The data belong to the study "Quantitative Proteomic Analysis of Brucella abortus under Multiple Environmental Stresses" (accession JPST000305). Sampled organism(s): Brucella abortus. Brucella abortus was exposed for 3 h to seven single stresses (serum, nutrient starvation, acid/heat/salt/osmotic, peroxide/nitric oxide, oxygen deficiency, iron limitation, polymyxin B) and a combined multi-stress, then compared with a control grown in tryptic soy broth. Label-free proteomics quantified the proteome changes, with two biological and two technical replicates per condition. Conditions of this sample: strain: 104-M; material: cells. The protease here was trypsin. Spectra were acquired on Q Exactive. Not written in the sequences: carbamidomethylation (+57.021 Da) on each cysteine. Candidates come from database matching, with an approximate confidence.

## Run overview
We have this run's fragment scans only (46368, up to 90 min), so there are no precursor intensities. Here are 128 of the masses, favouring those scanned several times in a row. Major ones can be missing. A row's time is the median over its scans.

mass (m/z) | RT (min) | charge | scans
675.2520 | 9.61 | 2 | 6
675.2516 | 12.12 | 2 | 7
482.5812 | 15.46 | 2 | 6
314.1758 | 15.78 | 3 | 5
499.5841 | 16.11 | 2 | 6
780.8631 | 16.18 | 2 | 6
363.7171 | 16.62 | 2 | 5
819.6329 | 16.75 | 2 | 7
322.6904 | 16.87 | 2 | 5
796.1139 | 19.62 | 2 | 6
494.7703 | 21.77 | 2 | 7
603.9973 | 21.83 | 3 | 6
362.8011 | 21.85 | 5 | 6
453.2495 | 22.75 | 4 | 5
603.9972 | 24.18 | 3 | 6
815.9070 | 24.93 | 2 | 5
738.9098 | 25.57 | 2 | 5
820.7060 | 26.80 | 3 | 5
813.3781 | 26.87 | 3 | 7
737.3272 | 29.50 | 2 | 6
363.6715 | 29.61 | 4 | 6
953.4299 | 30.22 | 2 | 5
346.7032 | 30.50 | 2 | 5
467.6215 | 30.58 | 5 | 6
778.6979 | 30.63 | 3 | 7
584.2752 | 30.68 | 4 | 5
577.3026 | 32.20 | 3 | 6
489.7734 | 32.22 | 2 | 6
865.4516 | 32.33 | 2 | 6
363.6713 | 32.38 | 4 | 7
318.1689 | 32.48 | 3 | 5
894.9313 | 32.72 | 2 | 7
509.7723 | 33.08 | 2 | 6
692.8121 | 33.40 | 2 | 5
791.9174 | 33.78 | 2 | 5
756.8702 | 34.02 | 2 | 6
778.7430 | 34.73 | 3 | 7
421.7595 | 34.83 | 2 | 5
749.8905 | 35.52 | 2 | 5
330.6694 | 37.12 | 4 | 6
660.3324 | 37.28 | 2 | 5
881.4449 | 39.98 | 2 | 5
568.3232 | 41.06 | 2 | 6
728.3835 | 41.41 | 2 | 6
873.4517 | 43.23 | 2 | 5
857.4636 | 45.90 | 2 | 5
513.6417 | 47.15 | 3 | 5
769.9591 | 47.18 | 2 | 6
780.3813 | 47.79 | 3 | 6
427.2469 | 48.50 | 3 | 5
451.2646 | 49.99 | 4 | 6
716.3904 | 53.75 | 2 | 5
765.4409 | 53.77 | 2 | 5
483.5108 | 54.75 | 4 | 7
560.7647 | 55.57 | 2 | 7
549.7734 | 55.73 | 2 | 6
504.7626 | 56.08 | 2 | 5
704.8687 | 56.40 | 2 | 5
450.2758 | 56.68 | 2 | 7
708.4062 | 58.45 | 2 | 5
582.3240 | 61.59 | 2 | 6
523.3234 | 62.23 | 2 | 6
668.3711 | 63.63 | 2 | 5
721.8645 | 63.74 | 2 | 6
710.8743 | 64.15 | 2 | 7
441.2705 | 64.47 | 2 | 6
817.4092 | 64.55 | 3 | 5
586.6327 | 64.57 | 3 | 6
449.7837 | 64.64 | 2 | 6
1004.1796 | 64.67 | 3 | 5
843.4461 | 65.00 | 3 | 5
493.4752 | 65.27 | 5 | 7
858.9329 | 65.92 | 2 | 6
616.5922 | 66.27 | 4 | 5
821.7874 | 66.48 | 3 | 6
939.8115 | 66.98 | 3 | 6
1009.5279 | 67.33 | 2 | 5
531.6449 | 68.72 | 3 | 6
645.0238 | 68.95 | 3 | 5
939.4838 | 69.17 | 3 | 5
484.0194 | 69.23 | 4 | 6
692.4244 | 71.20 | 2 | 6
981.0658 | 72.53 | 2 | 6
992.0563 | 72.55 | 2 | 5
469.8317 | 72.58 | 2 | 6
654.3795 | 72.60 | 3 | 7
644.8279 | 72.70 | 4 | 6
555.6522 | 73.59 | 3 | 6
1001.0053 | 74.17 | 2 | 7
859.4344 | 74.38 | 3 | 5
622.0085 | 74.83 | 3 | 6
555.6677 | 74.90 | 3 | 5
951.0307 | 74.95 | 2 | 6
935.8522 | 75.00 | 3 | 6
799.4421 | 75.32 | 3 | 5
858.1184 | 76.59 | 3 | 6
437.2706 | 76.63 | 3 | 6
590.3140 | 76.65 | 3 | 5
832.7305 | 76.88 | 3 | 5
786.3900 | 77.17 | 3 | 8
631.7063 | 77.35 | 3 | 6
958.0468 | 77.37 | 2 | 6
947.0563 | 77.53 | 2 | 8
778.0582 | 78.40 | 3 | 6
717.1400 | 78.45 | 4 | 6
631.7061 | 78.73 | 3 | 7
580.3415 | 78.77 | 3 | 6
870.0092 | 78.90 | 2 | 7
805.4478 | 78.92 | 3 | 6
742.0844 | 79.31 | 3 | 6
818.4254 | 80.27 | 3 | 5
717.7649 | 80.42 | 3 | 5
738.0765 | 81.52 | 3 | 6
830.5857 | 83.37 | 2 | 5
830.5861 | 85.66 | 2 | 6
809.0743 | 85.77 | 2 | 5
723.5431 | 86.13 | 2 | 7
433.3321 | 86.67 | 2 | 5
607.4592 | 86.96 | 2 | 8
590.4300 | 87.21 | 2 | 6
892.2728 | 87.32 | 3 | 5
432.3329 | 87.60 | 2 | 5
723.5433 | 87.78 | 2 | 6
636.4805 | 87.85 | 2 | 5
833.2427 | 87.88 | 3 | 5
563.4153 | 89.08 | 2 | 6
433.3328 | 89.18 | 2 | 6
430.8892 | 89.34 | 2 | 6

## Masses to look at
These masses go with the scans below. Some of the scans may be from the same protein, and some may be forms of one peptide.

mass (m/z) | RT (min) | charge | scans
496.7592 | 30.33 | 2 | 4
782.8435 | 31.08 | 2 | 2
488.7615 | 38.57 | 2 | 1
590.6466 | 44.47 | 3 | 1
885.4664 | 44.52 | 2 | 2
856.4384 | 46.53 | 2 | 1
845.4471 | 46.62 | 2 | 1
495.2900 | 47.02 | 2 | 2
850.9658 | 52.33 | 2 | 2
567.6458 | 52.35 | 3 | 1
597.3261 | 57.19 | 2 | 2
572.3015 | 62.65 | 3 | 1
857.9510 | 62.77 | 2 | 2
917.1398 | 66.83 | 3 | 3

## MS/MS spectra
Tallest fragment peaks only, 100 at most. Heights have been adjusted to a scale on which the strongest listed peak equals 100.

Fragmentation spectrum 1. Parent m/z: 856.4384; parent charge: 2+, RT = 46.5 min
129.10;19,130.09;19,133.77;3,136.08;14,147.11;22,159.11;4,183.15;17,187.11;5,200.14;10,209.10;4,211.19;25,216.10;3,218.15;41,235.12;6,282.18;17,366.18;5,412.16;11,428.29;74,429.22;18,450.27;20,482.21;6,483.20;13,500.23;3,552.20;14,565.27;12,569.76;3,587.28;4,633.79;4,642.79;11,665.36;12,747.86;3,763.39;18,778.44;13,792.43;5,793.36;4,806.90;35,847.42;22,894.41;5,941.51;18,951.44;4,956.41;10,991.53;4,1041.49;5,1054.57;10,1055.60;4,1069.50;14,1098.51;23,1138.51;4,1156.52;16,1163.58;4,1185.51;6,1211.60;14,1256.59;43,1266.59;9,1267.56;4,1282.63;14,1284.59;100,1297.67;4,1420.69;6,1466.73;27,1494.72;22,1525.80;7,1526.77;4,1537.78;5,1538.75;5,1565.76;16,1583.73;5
Likeliest peptide: VSGGNDQLYLSQPLAK + a sodium ion in place of a proton (+21.982 Da) (site open)
Confidence: 0.90
Identified fragments:
  129.10 y1-H2O
  130.09 y1-NH3
  136.08 immonium Y
  147.11 y1
  159.11 a2
  187.11 b2
  200.14 y2-H2O
  216.10 int(SQ)
  218.15 y2
  282.18 int(PLA)
  428.29 y4
  552.20 b6
  763.39 y14^2
  806.90 y15^2
  847.42 precursor-H2O^2
  956.41 b9
  1069.50 b10
  1138.51 b11-H2O
  1156.52 b11
  1256.59 a12
  1267.56 b12-NH3
  1284.59 b12
  1297.67 y11
  1466.73 a14
  1494.72 b14
  1565.76 b15

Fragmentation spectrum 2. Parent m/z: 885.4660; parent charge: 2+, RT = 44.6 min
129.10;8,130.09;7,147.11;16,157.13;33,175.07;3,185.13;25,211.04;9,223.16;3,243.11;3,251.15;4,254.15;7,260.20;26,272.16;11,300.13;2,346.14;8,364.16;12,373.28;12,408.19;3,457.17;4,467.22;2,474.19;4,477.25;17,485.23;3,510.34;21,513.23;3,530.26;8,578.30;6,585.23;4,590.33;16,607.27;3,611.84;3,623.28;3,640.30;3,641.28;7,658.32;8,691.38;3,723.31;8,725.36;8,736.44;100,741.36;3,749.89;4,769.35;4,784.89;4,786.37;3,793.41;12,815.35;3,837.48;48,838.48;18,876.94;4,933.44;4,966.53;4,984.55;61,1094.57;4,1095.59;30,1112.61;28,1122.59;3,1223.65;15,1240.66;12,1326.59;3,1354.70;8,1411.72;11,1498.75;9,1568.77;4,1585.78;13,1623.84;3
Likeliest peptide: ALSSGNQQFTPEHILK
Confidence: 0.99
Identified fragments:
  129.10 y1-H2O
  130.09 y1-NH3
  147.11 y1
  157.13 a2
  175.07 int(SS)
  185.13 b2
  223.16 int(HI-CO)
  243.11 int(NQ)
  251.15 int(HI)
  254.15 b3-H2O
  260.20 y2
  272.16 b3
  300.13 int(GNQ)
  346.14 int(SSGN)
  364.16 int(PEH)
  373.28 y3
  477.25 int(PEHI)
  510.34 y4
  513.23 b6-NH3
  530.26 b6
  590.33 int(PEHIL)
  611.84 y10-H2O^2
  640.30 b7-H2O
  641.28 b7-NH3
  658.32 b7
  736.44 y6
  749.89 y13^2
  769.35 b8-NH3
  784.89 y14-NH3^2
  786.37 b8
  793.41 y14^2
  837.48 y7
  876.94 precursor-NH3^2
  933.44 b9
  966.53 y8-H2O
  984.55 y8
  1095.59 y9-NH3
  1112.61 y9
  1223.65 y10-NH3
  1240.66 y10
  1354.70 y11
  1568.77 y14-NH3
  1585.78 y14

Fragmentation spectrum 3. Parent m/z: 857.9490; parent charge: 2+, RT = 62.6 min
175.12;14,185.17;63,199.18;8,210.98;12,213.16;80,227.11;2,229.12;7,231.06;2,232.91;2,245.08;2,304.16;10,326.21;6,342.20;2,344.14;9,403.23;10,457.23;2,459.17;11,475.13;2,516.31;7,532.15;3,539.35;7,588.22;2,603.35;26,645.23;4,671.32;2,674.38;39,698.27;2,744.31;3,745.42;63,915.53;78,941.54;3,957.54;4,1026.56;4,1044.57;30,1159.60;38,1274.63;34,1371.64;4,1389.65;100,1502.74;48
Likeliest peptide: VLIDDDEGLAASLVER
Confidence: 0.99
Identified fragments:
  175.12 y1
  185.17 a2
  213.16 b2
  229.12 int(ID)
  245.08 int(DE)
  304.16 y2
  342.20 int(LID)
  344.14 int(IDD)
  403.23 y3
  457.23 int(LIDD)
  459.17 int(IDDD)
  475.13 int(DDDE)
  516.31 y4
  603.35 y5
  671.32 b6
  674.38 y6
  745.42 y7
  915.53 y9
  1026.56 y10-H2O
  1044.57 y10
  1159.60 y11
  1274.63 y12
  1371.64 y13-H2O
  1389.65 y13
  1502.74 y14

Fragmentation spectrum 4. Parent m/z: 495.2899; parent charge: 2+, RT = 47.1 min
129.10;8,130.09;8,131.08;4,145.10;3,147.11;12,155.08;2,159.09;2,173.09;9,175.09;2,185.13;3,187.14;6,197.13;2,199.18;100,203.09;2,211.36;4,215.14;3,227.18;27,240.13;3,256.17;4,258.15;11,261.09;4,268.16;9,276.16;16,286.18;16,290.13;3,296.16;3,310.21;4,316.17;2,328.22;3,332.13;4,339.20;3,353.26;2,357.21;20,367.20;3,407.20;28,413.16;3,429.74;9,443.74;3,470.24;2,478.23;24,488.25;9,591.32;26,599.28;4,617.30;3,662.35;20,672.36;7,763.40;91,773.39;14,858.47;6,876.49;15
Likeliest peptide: LLTALAMEK
Confidence: 0.99
Identified fragments:
  129.10 y1-H2O
  130.09 y1-NH3
  145.10 int(TA-CO)
  147.11 y1
  155.08 int(TA-H2O)
  173.09 int(TA)
  175.09 int(AM-CO)
  185.13 int(AL)
  187.14 int(LT-CO)
  197.13 int(LT-H2O)
  199.18 a2
  203.09 int(AM)
  215.14 int(LT)
  227.18 b2
  256.17 int(ALA)
  258.15 y2-H2O
  261.09 int(ME)
  268.16 int(LTA-H2O)
  276.16 y2
  286.18 int(LTA)
  296.16 y5^2
  310.21 b3-H2O
  316.17 int(LAM)
  328.22 b3
  332.13 int(AME)
  407.20 y3
  429.74 y8-H2O^2
  478.23 y4
  591.32 y5
  662.35 y6
  763.40 y7
  858.47 y8-H2O
  876.49 y8

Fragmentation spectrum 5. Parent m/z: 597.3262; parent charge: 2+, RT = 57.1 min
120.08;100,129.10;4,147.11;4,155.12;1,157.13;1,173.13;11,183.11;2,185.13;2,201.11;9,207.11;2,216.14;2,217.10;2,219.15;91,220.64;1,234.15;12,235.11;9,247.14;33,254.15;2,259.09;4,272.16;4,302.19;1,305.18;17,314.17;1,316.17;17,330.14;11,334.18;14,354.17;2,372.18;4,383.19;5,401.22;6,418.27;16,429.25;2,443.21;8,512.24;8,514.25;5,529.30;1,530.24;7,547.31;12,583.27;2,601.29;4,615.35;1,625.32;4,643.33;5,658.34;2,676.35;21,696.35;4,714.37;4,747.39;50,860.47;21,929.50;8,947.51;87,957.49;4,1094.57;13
Likeliest peptide: VFSLAEELASK
Confidence: 0.99
Identified fragments:
  120.08 immonium F
  129.10 y1-H2O
  147.11 y1
  157.13 int(LA-CO)
  185.13 int(LA)
  207.11 int(FS-CO)
  216.14 y2-H2O
  217.10 int(FS-H2O)
  219.15 a2
  234.15 y2
  235.11 int(FS)
  247.14 b2
  254.15 int(SLA-H2O)
  259.09 int(EE)
  272.16 int(SLA)
  305.18 y3
  314.17 int(LAE)
  316.17 b3-H2O
  334.18 b3
  354.17 int(EEL-H2O)
  372.18 int(EEL)
  418.27 y4
  429.25 b4-H2O
  443.21 int(LAEE)
  529.30 y5-H2O
  547.31 y5
  658.34 y6-H2O
  676.35 y6
  747.39 y7
  860.47 y8
  929.50 y9-H2O
  947.51 y9
  1094.57 y10

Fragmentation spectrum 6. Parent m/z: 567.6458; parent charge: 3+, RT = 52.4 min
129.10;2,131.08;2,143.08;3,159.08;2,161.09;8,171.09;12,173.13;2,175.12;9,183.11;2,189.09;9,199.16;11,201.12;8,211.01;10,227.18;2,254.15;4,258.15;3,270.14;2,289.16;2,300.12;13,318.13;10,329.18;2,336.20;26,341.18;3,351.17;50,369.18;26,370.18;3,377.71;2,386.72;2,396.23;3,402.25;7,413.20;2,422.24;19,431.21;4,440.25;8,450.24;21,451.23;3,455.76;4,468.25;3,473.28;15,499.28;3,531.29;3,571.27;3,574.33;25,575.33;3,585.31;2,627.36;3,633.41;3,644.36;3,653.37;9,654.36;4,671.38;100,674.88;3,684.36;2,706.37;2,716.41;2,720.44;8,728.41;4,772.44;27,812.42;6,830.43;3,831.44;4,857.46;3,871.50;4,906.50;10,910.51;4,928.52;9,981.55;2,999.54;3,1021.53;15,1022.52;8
Likeliest peptide: TSEILSAAGVTPTALNR
Confidence: 0.99
Identified fragments:
  131.08 int(SA-CO)
  143.08 int(AA)
  159.08 int(SA)
  161.09 a2
  173.13 int(LS-CO)
  175.12 y1
  183.11 int(LS-H2O)
  189.09 b2
  201.12 int(LS)
  227.18 int(IL)
  258.15 int(GVT)
  270.14 int(PTA)
  289.16 y2
  300.12 b3-H2O
  318.13 b3
  329.18 int(AGVT)
  336.20 y6^2
  377.71 y7-H2O^2
  386.72 y7^2
  402.25 y3
  413.20 b4-H2O
  431.21 b4
  455.76 y9-H2O^2
  473.28 y4
  574.33 y5
  653.37 y6-H2O
  654.36 y6-NH3
  671.38 y6
  684.36 b7-H2O
  772.44 y7
  812.42 b9-H2O
  830.43 b9
  871.50 y8
  910.51 y9-H2O
  928.52 y9
  981.55 y10-H2O

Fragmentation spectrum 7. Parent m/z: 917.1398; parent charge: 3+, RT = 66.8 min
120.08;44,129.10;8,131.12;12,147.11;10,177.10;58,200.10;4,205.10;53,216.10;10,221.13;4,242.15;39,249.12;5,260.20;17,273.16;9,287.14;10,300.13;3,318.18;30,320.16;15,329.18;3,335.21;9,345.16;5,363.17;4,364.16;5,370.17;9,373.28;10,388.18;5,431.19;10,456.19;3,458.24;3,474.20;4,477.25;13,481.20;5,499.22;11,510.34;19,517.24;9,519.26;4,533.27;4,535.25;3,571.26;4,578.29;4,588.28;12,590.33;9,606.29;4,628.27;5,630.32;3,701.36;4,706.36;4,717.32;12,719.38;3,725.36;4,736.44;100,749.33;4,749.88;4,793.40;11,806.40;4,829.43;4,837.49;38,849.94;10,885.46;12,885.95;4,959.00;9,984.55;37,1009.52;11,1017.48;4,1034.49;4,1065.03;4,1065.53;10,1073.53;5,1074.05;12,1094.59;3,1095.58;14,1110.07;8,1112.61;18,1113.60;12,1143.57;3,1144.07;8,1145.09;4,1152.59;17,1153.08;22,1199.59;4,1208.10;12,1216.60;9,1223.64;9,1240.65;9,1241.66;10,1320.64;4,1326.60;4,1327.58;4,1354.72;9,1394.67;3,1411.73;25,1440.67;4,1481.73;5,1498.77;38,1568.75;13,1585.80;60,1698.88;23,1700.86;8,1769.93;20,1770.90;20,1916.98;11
Relative to scan 2, the neutral mass is about 979.48 Da heavier. The peaks in common include that scan's y7, y8, y9, y10, y11, y13^2, y14 and y14^2.
Likeliest peptide: GFIQSAQTFALSSGNQQFTPEHILK
Confidence: 0.99
Identified fragments:
  120.08 immonium F
  129.10 y1-H2O
  147.11 y1
  177.10 a2
  200.10 int(AQ)
  205.10 b2
  216.10 int(QS)
  221.13 int(TF-CO)
  249.12 int(TF)
  260.20 y2
  287.14 int(QSA)
  300.13 int(GNQ)
  318.18 b3
  320.16 int(TFA)
  329.18 int(IQS)
  364.16 int(PEH)
  373.28 y3
  388.18 int(SAQT)
  477.25 int(PEHI)
  510.34 y4
  533.27 b5
  590.33 int(PEHIL)
  706.36 y12^2
  736.44 y6
  749.88 y13^2
  793.40 y14^2
  837.49 y7
  849.94 y15^2
  885.46 y16^2
  959.00 y17^2
  984.55 y8
  1009.52 y18^2
  1034.49 b10-NH3
  1065.03 y19-NH3^2
  1094.59 y9-H2O
  1095.58 y9-NH3
  1112.61 y9
  1143.57 y21-H2O^2
  1144.07 y21-NH3^2
  1152.59 y21^2
  1208.10 y22-NH3^2
  1216.60 y22^2
  1223.64 y10-NH3
  1240.65 y10
  1241.66 y10+i
  1320.64 b13-H2O
  1354.72 y11
  1411.73 y12
  1481.73 y13-NH3
  1498.77 y13
  1568.75 y14-NH3
  1585.80 y14
  1698.88 y15
  1769.93 y16
  1916.98 y17

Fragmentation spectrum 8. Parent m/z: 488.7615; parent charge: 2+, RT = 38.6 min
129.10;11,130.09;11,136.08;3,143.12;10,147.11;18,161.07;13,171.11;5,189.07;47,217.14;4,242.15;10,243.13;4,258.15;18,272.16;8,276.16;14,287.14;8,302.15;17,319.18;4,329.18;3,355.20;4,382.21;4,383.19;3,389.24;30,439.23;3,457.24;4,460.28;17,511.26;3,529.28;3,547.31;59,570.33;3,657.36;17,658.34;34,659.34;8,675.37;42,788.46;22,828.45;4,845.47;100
Likeliest peptide: MGLQSALEK
Confidence: 0.99
Identified fragments:
  129.10 y1-H2O
  130.09 y1-NH3
  143.12 int(GL-CO)
  147.11 y1
  161.07 a2
  171.11 int(GL)
  189.07 b2
  242.15 int(LQ)
  243.13 int(LE)
  258.15 y2-H2O
  272.16 int(SAL)
  276.16 y2
  287.14 int(QSA)
  302.15 b3
  329.18 y6-H2O^2
  389.24 y3
  460.28 y4
  547.31 y5
  657.36 y6-H2O
  658.34 y6-NH3
  675.37 y6
  788.46 y7
  828.45 y8-NH3
  845.47 y8

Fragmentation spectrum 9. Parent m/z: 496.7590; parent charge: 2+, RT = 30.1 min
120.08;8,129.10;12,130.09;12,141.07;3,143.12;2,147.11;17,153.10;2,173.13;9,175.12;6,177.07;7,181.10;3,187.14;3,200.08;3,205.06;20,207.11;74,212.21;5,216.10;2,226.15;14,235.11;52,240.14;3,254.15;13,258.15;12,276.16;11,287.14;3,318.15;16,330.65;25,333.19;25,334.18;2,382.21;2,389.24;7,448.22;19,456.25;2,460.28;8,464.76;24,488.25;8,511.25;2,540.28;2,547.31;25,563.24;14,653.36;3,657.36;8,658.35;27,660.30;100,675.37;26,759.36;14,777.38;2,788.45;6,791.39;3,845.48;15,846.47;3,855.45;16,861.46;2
Compared with scan 8, this peptide measures about 16.00 Da heavier. Recurring here: that scan's y1, y2, y3, y4, y5, y6, y7 and y8. Shifted by that mass: that scan's b2 to 205.06, b3 to 318.15.
Likeliest peptide: M(ox)GLQSALEK
Confidence: 0.99
Identified fragments:
  129.10 y1-H2O
  130.09 y1-NH3
  141.07 b2-CH4SO
  147.11 y1
  177.07 a2
  205.06 b2
  254.15 b3-CH4SO
  258.15 y2-H2O
  276.16 y2
  287.14 int(QSA)
  318.15 b3
  382.21 b4-CH4SO
  389.24 y3
  460.28 y4
  464.76 precursor-CH4SO^2
  488.25 precursor-NH3^2
  540.28 b6-CH4SO
  547.31 y5
  653.36 b7-CH4SO
  657.36 y6-H2O
  658.35 y6-NH3
  675.37 y6
  788.45 y7
  845.48 y8
Further peaks fit a co-eluting peptide: SFVPDDTGR (2+, m/z 497.24): y1 175.12, b2 235.11, y3 333.19, b3 334.18, y4 448.22, y5 563.24, y6 660.30, y7 759.36

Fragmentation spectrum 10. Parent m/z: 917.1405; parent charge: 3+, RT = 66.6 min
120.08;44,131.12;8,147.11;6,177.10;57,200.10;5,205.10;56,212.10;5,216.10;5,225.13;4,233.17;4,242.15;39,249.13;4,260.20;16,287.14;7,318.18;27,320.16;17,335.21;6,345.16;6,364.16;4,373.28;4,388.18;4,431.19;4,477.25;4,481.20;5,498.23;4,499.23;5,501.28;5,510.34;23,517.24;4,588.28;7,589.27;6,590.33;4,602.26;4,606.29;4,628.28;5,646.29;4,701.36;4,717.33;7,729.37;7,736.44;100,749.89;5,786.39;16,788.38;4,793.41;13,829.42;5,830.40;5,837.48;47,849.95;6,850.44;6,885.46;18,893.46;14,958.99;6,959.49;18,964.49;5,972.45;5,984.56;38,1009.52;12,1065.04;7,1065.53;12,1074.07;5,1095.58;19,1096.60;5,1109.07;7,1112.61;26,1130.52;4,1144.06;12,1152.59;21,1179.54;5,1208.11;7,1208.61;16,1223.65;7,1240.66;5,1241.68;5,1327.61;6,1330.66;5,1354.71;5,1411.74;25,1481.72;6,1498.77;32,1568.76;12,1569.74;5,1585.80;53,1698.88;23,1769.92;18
Same precursor as scan 7 and at about the same time. Shared peaks include scan 7's y14^2, y15, y15^2, y16, y16^2, y17^2, y18^2 and y21^2.
Likeliest peptide: GFIQSAQTFALSSGNQQFTPEHILK
Confidence: 0.99
Identified fragments:
  120.08 immonium F
  147.11 y1
  177.10 a2
  200.10 int(AQ)
  205.10 b2
  216.10 int(QS)
  242.15 int(IQ)
  249.13 int(TF)
  260.20 y2
  287.14 int(QSA)
  318.18 b3
  320.16 int(TFA)
  364.16 int(PEH)
  373.28 y3
  388.18 int(SAQT)
  477.25 int(PEHI)
  510.34 y4
  590.33 int(PEHIL)
  736.44 y6
  749.89 y13^2
  793.41 y14^2
  837.48 y7
  849.95 y15^2
  885.46 y16^2
  958.99 y17^2
  984.56 y8
  1009.52 y18^2
  1065.04 y19-NH3^2
  1095.58 y9-NH3
  1109.07 y20^2
  1112.61 y9
  1144.06 y21-NH3^2
  1152.59 y21^2
  1208.11 y22-NH3^2
  1208.61 y22-NH3^2+i
  1223.65 y10-NH3
  1240.66 y10
  1354.71 y11
  1411.74 y12
  1481.72 y13-NH3
  1498.77 y13
  1568.76 y14-NH3
  1585.80 y14
  1698.88 y15
  1769.92 y16

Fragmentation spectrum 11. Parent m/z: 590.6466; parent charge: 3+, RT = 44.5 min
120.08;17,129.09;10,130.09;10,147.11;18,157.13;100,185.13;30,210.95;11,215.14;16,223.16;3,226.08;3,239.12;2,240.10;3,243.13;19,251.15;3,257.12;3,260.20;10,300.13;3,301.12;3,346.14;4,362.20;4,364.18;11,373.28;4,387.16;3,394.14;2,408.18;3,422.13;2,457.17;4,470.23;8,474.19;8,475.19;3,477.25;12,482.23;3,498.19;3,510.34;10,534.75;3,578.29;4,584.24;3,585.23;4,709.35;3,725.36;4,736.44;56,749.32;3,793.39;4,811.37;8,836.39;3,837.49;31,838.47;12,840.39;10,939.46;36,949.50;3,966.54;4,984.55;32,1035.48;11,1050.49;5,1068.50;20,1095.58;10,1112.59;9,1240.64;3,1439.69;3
Same neutral mass as scan 2, at another charge and at about the same time. The peaks in common include that scan's b2, y2, y3, y4, y6, y7, y8 and y9.
Likeliest peptide: ALSSGNQQFTPEHILK
Confidence: 0.99
Identified fragments:
  120.08 immonium F
  130.09 y1-NH3
  157.13 a2
  185.13 b2
  223.16 int(HI-CO)
  251.15 int(HI)
  257.12 int(QQ)
  260.20 y2
  300.13 int(GNQ)
  346.14 int(SSGN)
  373.28 y3
  387.16 int(SGNQ)
  477.25 int(PEHI)
  510.34 y4
  736.44 y6
  793.39 y14^2
  837.49 y7
  966.54 y8-H2O
  984.55 y8
  1095.58 y9-NH3
  1112.59 y9

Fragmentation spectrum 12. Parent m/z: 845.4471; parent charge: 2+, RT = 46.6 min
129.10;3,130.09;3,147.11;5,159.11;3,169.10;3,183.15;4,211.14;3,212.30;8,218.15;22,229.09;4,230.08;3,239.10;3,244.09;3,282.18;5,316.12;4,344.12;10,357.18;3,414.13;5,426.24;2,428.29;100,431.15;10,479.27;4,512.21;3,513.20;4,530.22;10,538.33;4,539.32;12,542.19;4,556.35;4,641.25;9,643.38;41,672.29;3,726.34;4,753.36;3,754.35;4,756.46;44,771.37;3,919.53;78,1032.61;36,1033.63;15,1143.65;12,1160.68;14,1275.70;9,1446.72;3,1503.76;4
Compared with scan 1, the neutral mass is about 21.98 Da lighter. Shared peaks include that scan's y1, y2 and y4. Shifted by that mass: scan 1's b6 to 530.22, y11 to 1275.70.
Likeliest peptide: VSGGNDQLYLSQPLAK
Confidence: 0.99
Identified fragments:
  129.10 y1-H2O
  130.09 y1-NH3
  147.11 y1
  159.11 a2
  169.10 b2-H2O
  183.15 int(PL-CO)
  211.14 int(PL)
  218.15 y2
  229.09 int(GGN)
  230.08 int(ND)
  244.09 int(DQ)
  282.18 int(PLA)
  316.12 int(SGGN)
  344.12 int(GGND)
  357.18 int(DQL)
  426.24 int(LSQP)
  428.29 y4
  512.21 b6-H2O
  513.20 b6-NH3
  530.22 b6
  539.32 y5-NH3
  556.35 y5
  641.25 b7-NH3
  643.38 y6
  753.36 b8-H2O
  754.35 b8-NH3
  756.46 y7
  771.37 b8
  919.53 y8
  1032.61 y9
  1143.65 y10-NH3
  1275.70 y11

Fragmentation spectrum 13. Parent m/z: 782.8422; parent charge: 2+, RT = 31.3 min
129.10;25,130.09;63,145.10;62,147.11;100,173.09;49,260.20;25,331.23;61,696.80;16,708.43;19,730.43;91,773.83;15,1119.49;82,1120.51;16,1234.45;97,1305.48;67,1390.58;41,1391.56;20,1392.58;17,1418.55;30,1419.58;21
Likeliest peptide: TADSASAESNYDALK with a sodium ion in place of a proton (+21.982 Da) (unlocalised)
Confidence: 0.40
Identified fragments:
  129.10 y1-H2O
  130.09 y1-NH3
  145.10 a2
  147.11 y1
  173.09 b2
  260.20 y2
  331.23 y3
  696.80 y13^2
  1119.49 y10
  1234.45 b12
  1305.48 b13
  1392.58 y13

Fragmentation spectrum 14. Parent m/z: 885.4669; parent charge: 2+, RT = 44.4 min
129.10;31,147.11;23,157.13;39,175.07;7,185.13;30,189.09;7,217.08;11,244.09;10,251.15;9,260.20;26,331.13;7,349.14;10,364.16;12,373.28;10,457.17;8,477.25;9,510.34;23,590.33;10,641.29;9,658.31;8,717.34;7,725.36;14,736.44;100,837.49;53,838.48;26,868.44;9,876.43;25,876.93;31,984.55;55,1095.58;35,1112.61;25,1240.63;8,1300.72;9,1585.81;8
The same neutral mass as scan 11, in a different charge state and at about the same time. The peaks in common include that scan's b2, y2, y3, y4, y6, y7, y8 and y9.
Likeliest peptide: ALSSGNQQFTPEHILK
Confidence: 0.99
Identified fragments:
  129.10 y1-H2O
  147.11 y1
  157.13 a2
  175.07 int(SS)
  185.13 b2
  251.15 int(HI)
  260.20 y2
  364.16 int(PEH)
  373.28 y3
  477.25 int(PEHI)
  510.34 y4
  590.33 int(PEHIL)
  641.29 b7-NH3
  658.31 b7
  736.44 y6
  837.49 y7
  984.55 y8
  1095.58 y9-NH3
  1112.61 y9
  1585.81 y14

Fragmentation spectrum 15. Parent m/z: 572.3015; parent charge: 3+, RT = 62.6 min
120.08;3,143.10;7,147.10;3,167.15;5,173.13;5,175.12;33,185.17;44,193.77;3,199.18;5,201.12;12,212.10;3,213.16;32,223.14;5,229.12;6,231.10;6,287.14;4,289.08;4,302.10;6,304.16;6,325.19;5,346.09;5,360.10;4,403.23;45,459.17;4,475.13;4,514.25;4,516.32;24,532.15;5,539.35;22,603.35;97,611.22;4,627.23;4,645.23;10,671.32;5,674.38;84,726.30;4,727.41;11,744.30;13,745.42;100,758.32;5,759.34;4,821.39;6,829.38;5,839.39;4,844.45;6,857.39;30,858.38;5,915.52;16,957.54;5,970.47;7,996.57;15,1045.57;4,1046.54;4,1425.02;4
The same neutral mass as scan 3, in a different charge state and at about the same time. Recurring here: scan 3's y1, y2, y3, y4, y5, y6, y7 and y9.
Likeliest peptide: VLIDDDEGLAASLVER
Confidence: 0.99
Identified fragments:
  173.13 int(SL-CO)
  175.12 y1
  185.17 a2
  201.12 int(SL)
  213.16 b2
  229.12 int(ID)
  287.14 y2-NH3
  302.10 int(DEG)
  304.16 y2
  346.09 int(DDD)
  360.10 int(DDE)
  403.23 y3
  516.32 y4
  603.35 y5
  671.32 b6
  674.38 y6
  727.41 y7-H2O
  745.42 y7
  839.39 b8-H2O
  857.39 b8
  915.52 y9
  970.47 b9

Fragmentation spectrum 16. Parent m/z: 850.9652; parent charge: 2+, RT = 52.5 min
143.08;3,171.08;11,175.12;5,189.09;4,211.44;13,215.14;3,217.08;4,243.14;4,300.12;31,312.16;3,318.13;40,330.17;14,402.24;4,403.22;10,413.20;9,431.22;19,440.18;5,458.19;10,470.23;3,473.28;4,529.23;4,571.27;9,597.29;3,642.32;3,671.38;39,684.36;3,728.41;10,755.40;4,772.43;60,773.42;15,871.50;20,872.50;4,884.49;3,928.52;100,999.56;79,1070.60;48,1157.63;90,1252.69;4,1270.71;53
The same neutral mass as scan 6, in a different charge state and at about the same time. Shared peaks include scan 6's b4, y1, y3, y4, y6, y7, y8 and y9.
Likeliest peptide: TSEILSAAGVTPTALNR
Confidence: 0.99
Identified fragments:
  143.08 int(AA)
  171.08 b2-H2O
  175.12 y1
  189.09 b2
  215.14 int(EI-CO)
  217.08 int(SE)
  243.14 int(EI)
  300.12 b3-H2O
  312.16 int(SEI-H2O)
  318.13 b3
  330.17 int(SEI)
  402.24 y3
  403.22 a4
  413.20 b4-H2O
  431.22 b4
  473.28 y4
  671.38 y6
  684.36 b7-H2O
  755.40 b8-H2O
  772.43 y7
  871.50 y8
  928.52 y9
  999.56 y10
  1070.60 y11
  1157.63 y12
  1270.71 y13

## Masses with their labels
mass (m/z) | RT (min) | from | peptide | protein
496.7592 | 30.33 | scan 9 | M(ox)GLQSALEK | clpB
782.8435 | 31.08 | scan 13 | TADSASAESNYDALK with a sodium ion in place of a proton (+21.982 Da) (unlocalised) (only a guess) | clpB, if the peptide is right
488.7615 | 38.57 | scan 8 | MGLQSALEK | clpB
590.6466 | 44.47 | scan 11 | ALSSGNQQFTPEHILK | clpB
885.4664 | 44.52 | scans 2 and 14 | ALSSGNQQFTPEHILK | clpB
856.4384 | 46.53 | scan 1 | VSGGNDQLYLSQPLAK with a sodium ion in place of a proton (+21.982 Da) (unlocalised) | clpB
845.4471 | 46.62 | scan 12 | VSGGNDQLYLSQPLAK | clpB
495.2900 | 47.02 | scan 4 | LLTALAMEK | clpB
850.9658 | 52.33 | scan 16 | TSEILSAAGVTPTALNR | clpB
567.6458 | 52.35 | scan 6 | TSEILSAAGVTPTALNR | clpB
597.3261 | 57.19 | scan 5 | VFSLAEELASK | clpB
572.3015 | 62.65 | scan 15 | VLIDDDEGLAASLVER | clpB
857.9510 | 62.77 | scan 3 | VLIDDDEGLAASLVER | clpB
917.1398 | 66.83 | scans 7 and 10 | GFIQSAQTFALSSGNQQFTPEHILK | clpB

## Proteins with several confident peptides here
- Scans 1, 2, 3, 4, 5, 6, 7, 8, 9, 10, 11, 12, 14, 15 and 16: 8 peptides of Chaperone protein ClpB (clpB, Q57B27). These scans cover residues 12-52, 62-70, 74-100, 111-119 and 123-139 of its 874 residues. Scan 13 may belong here too.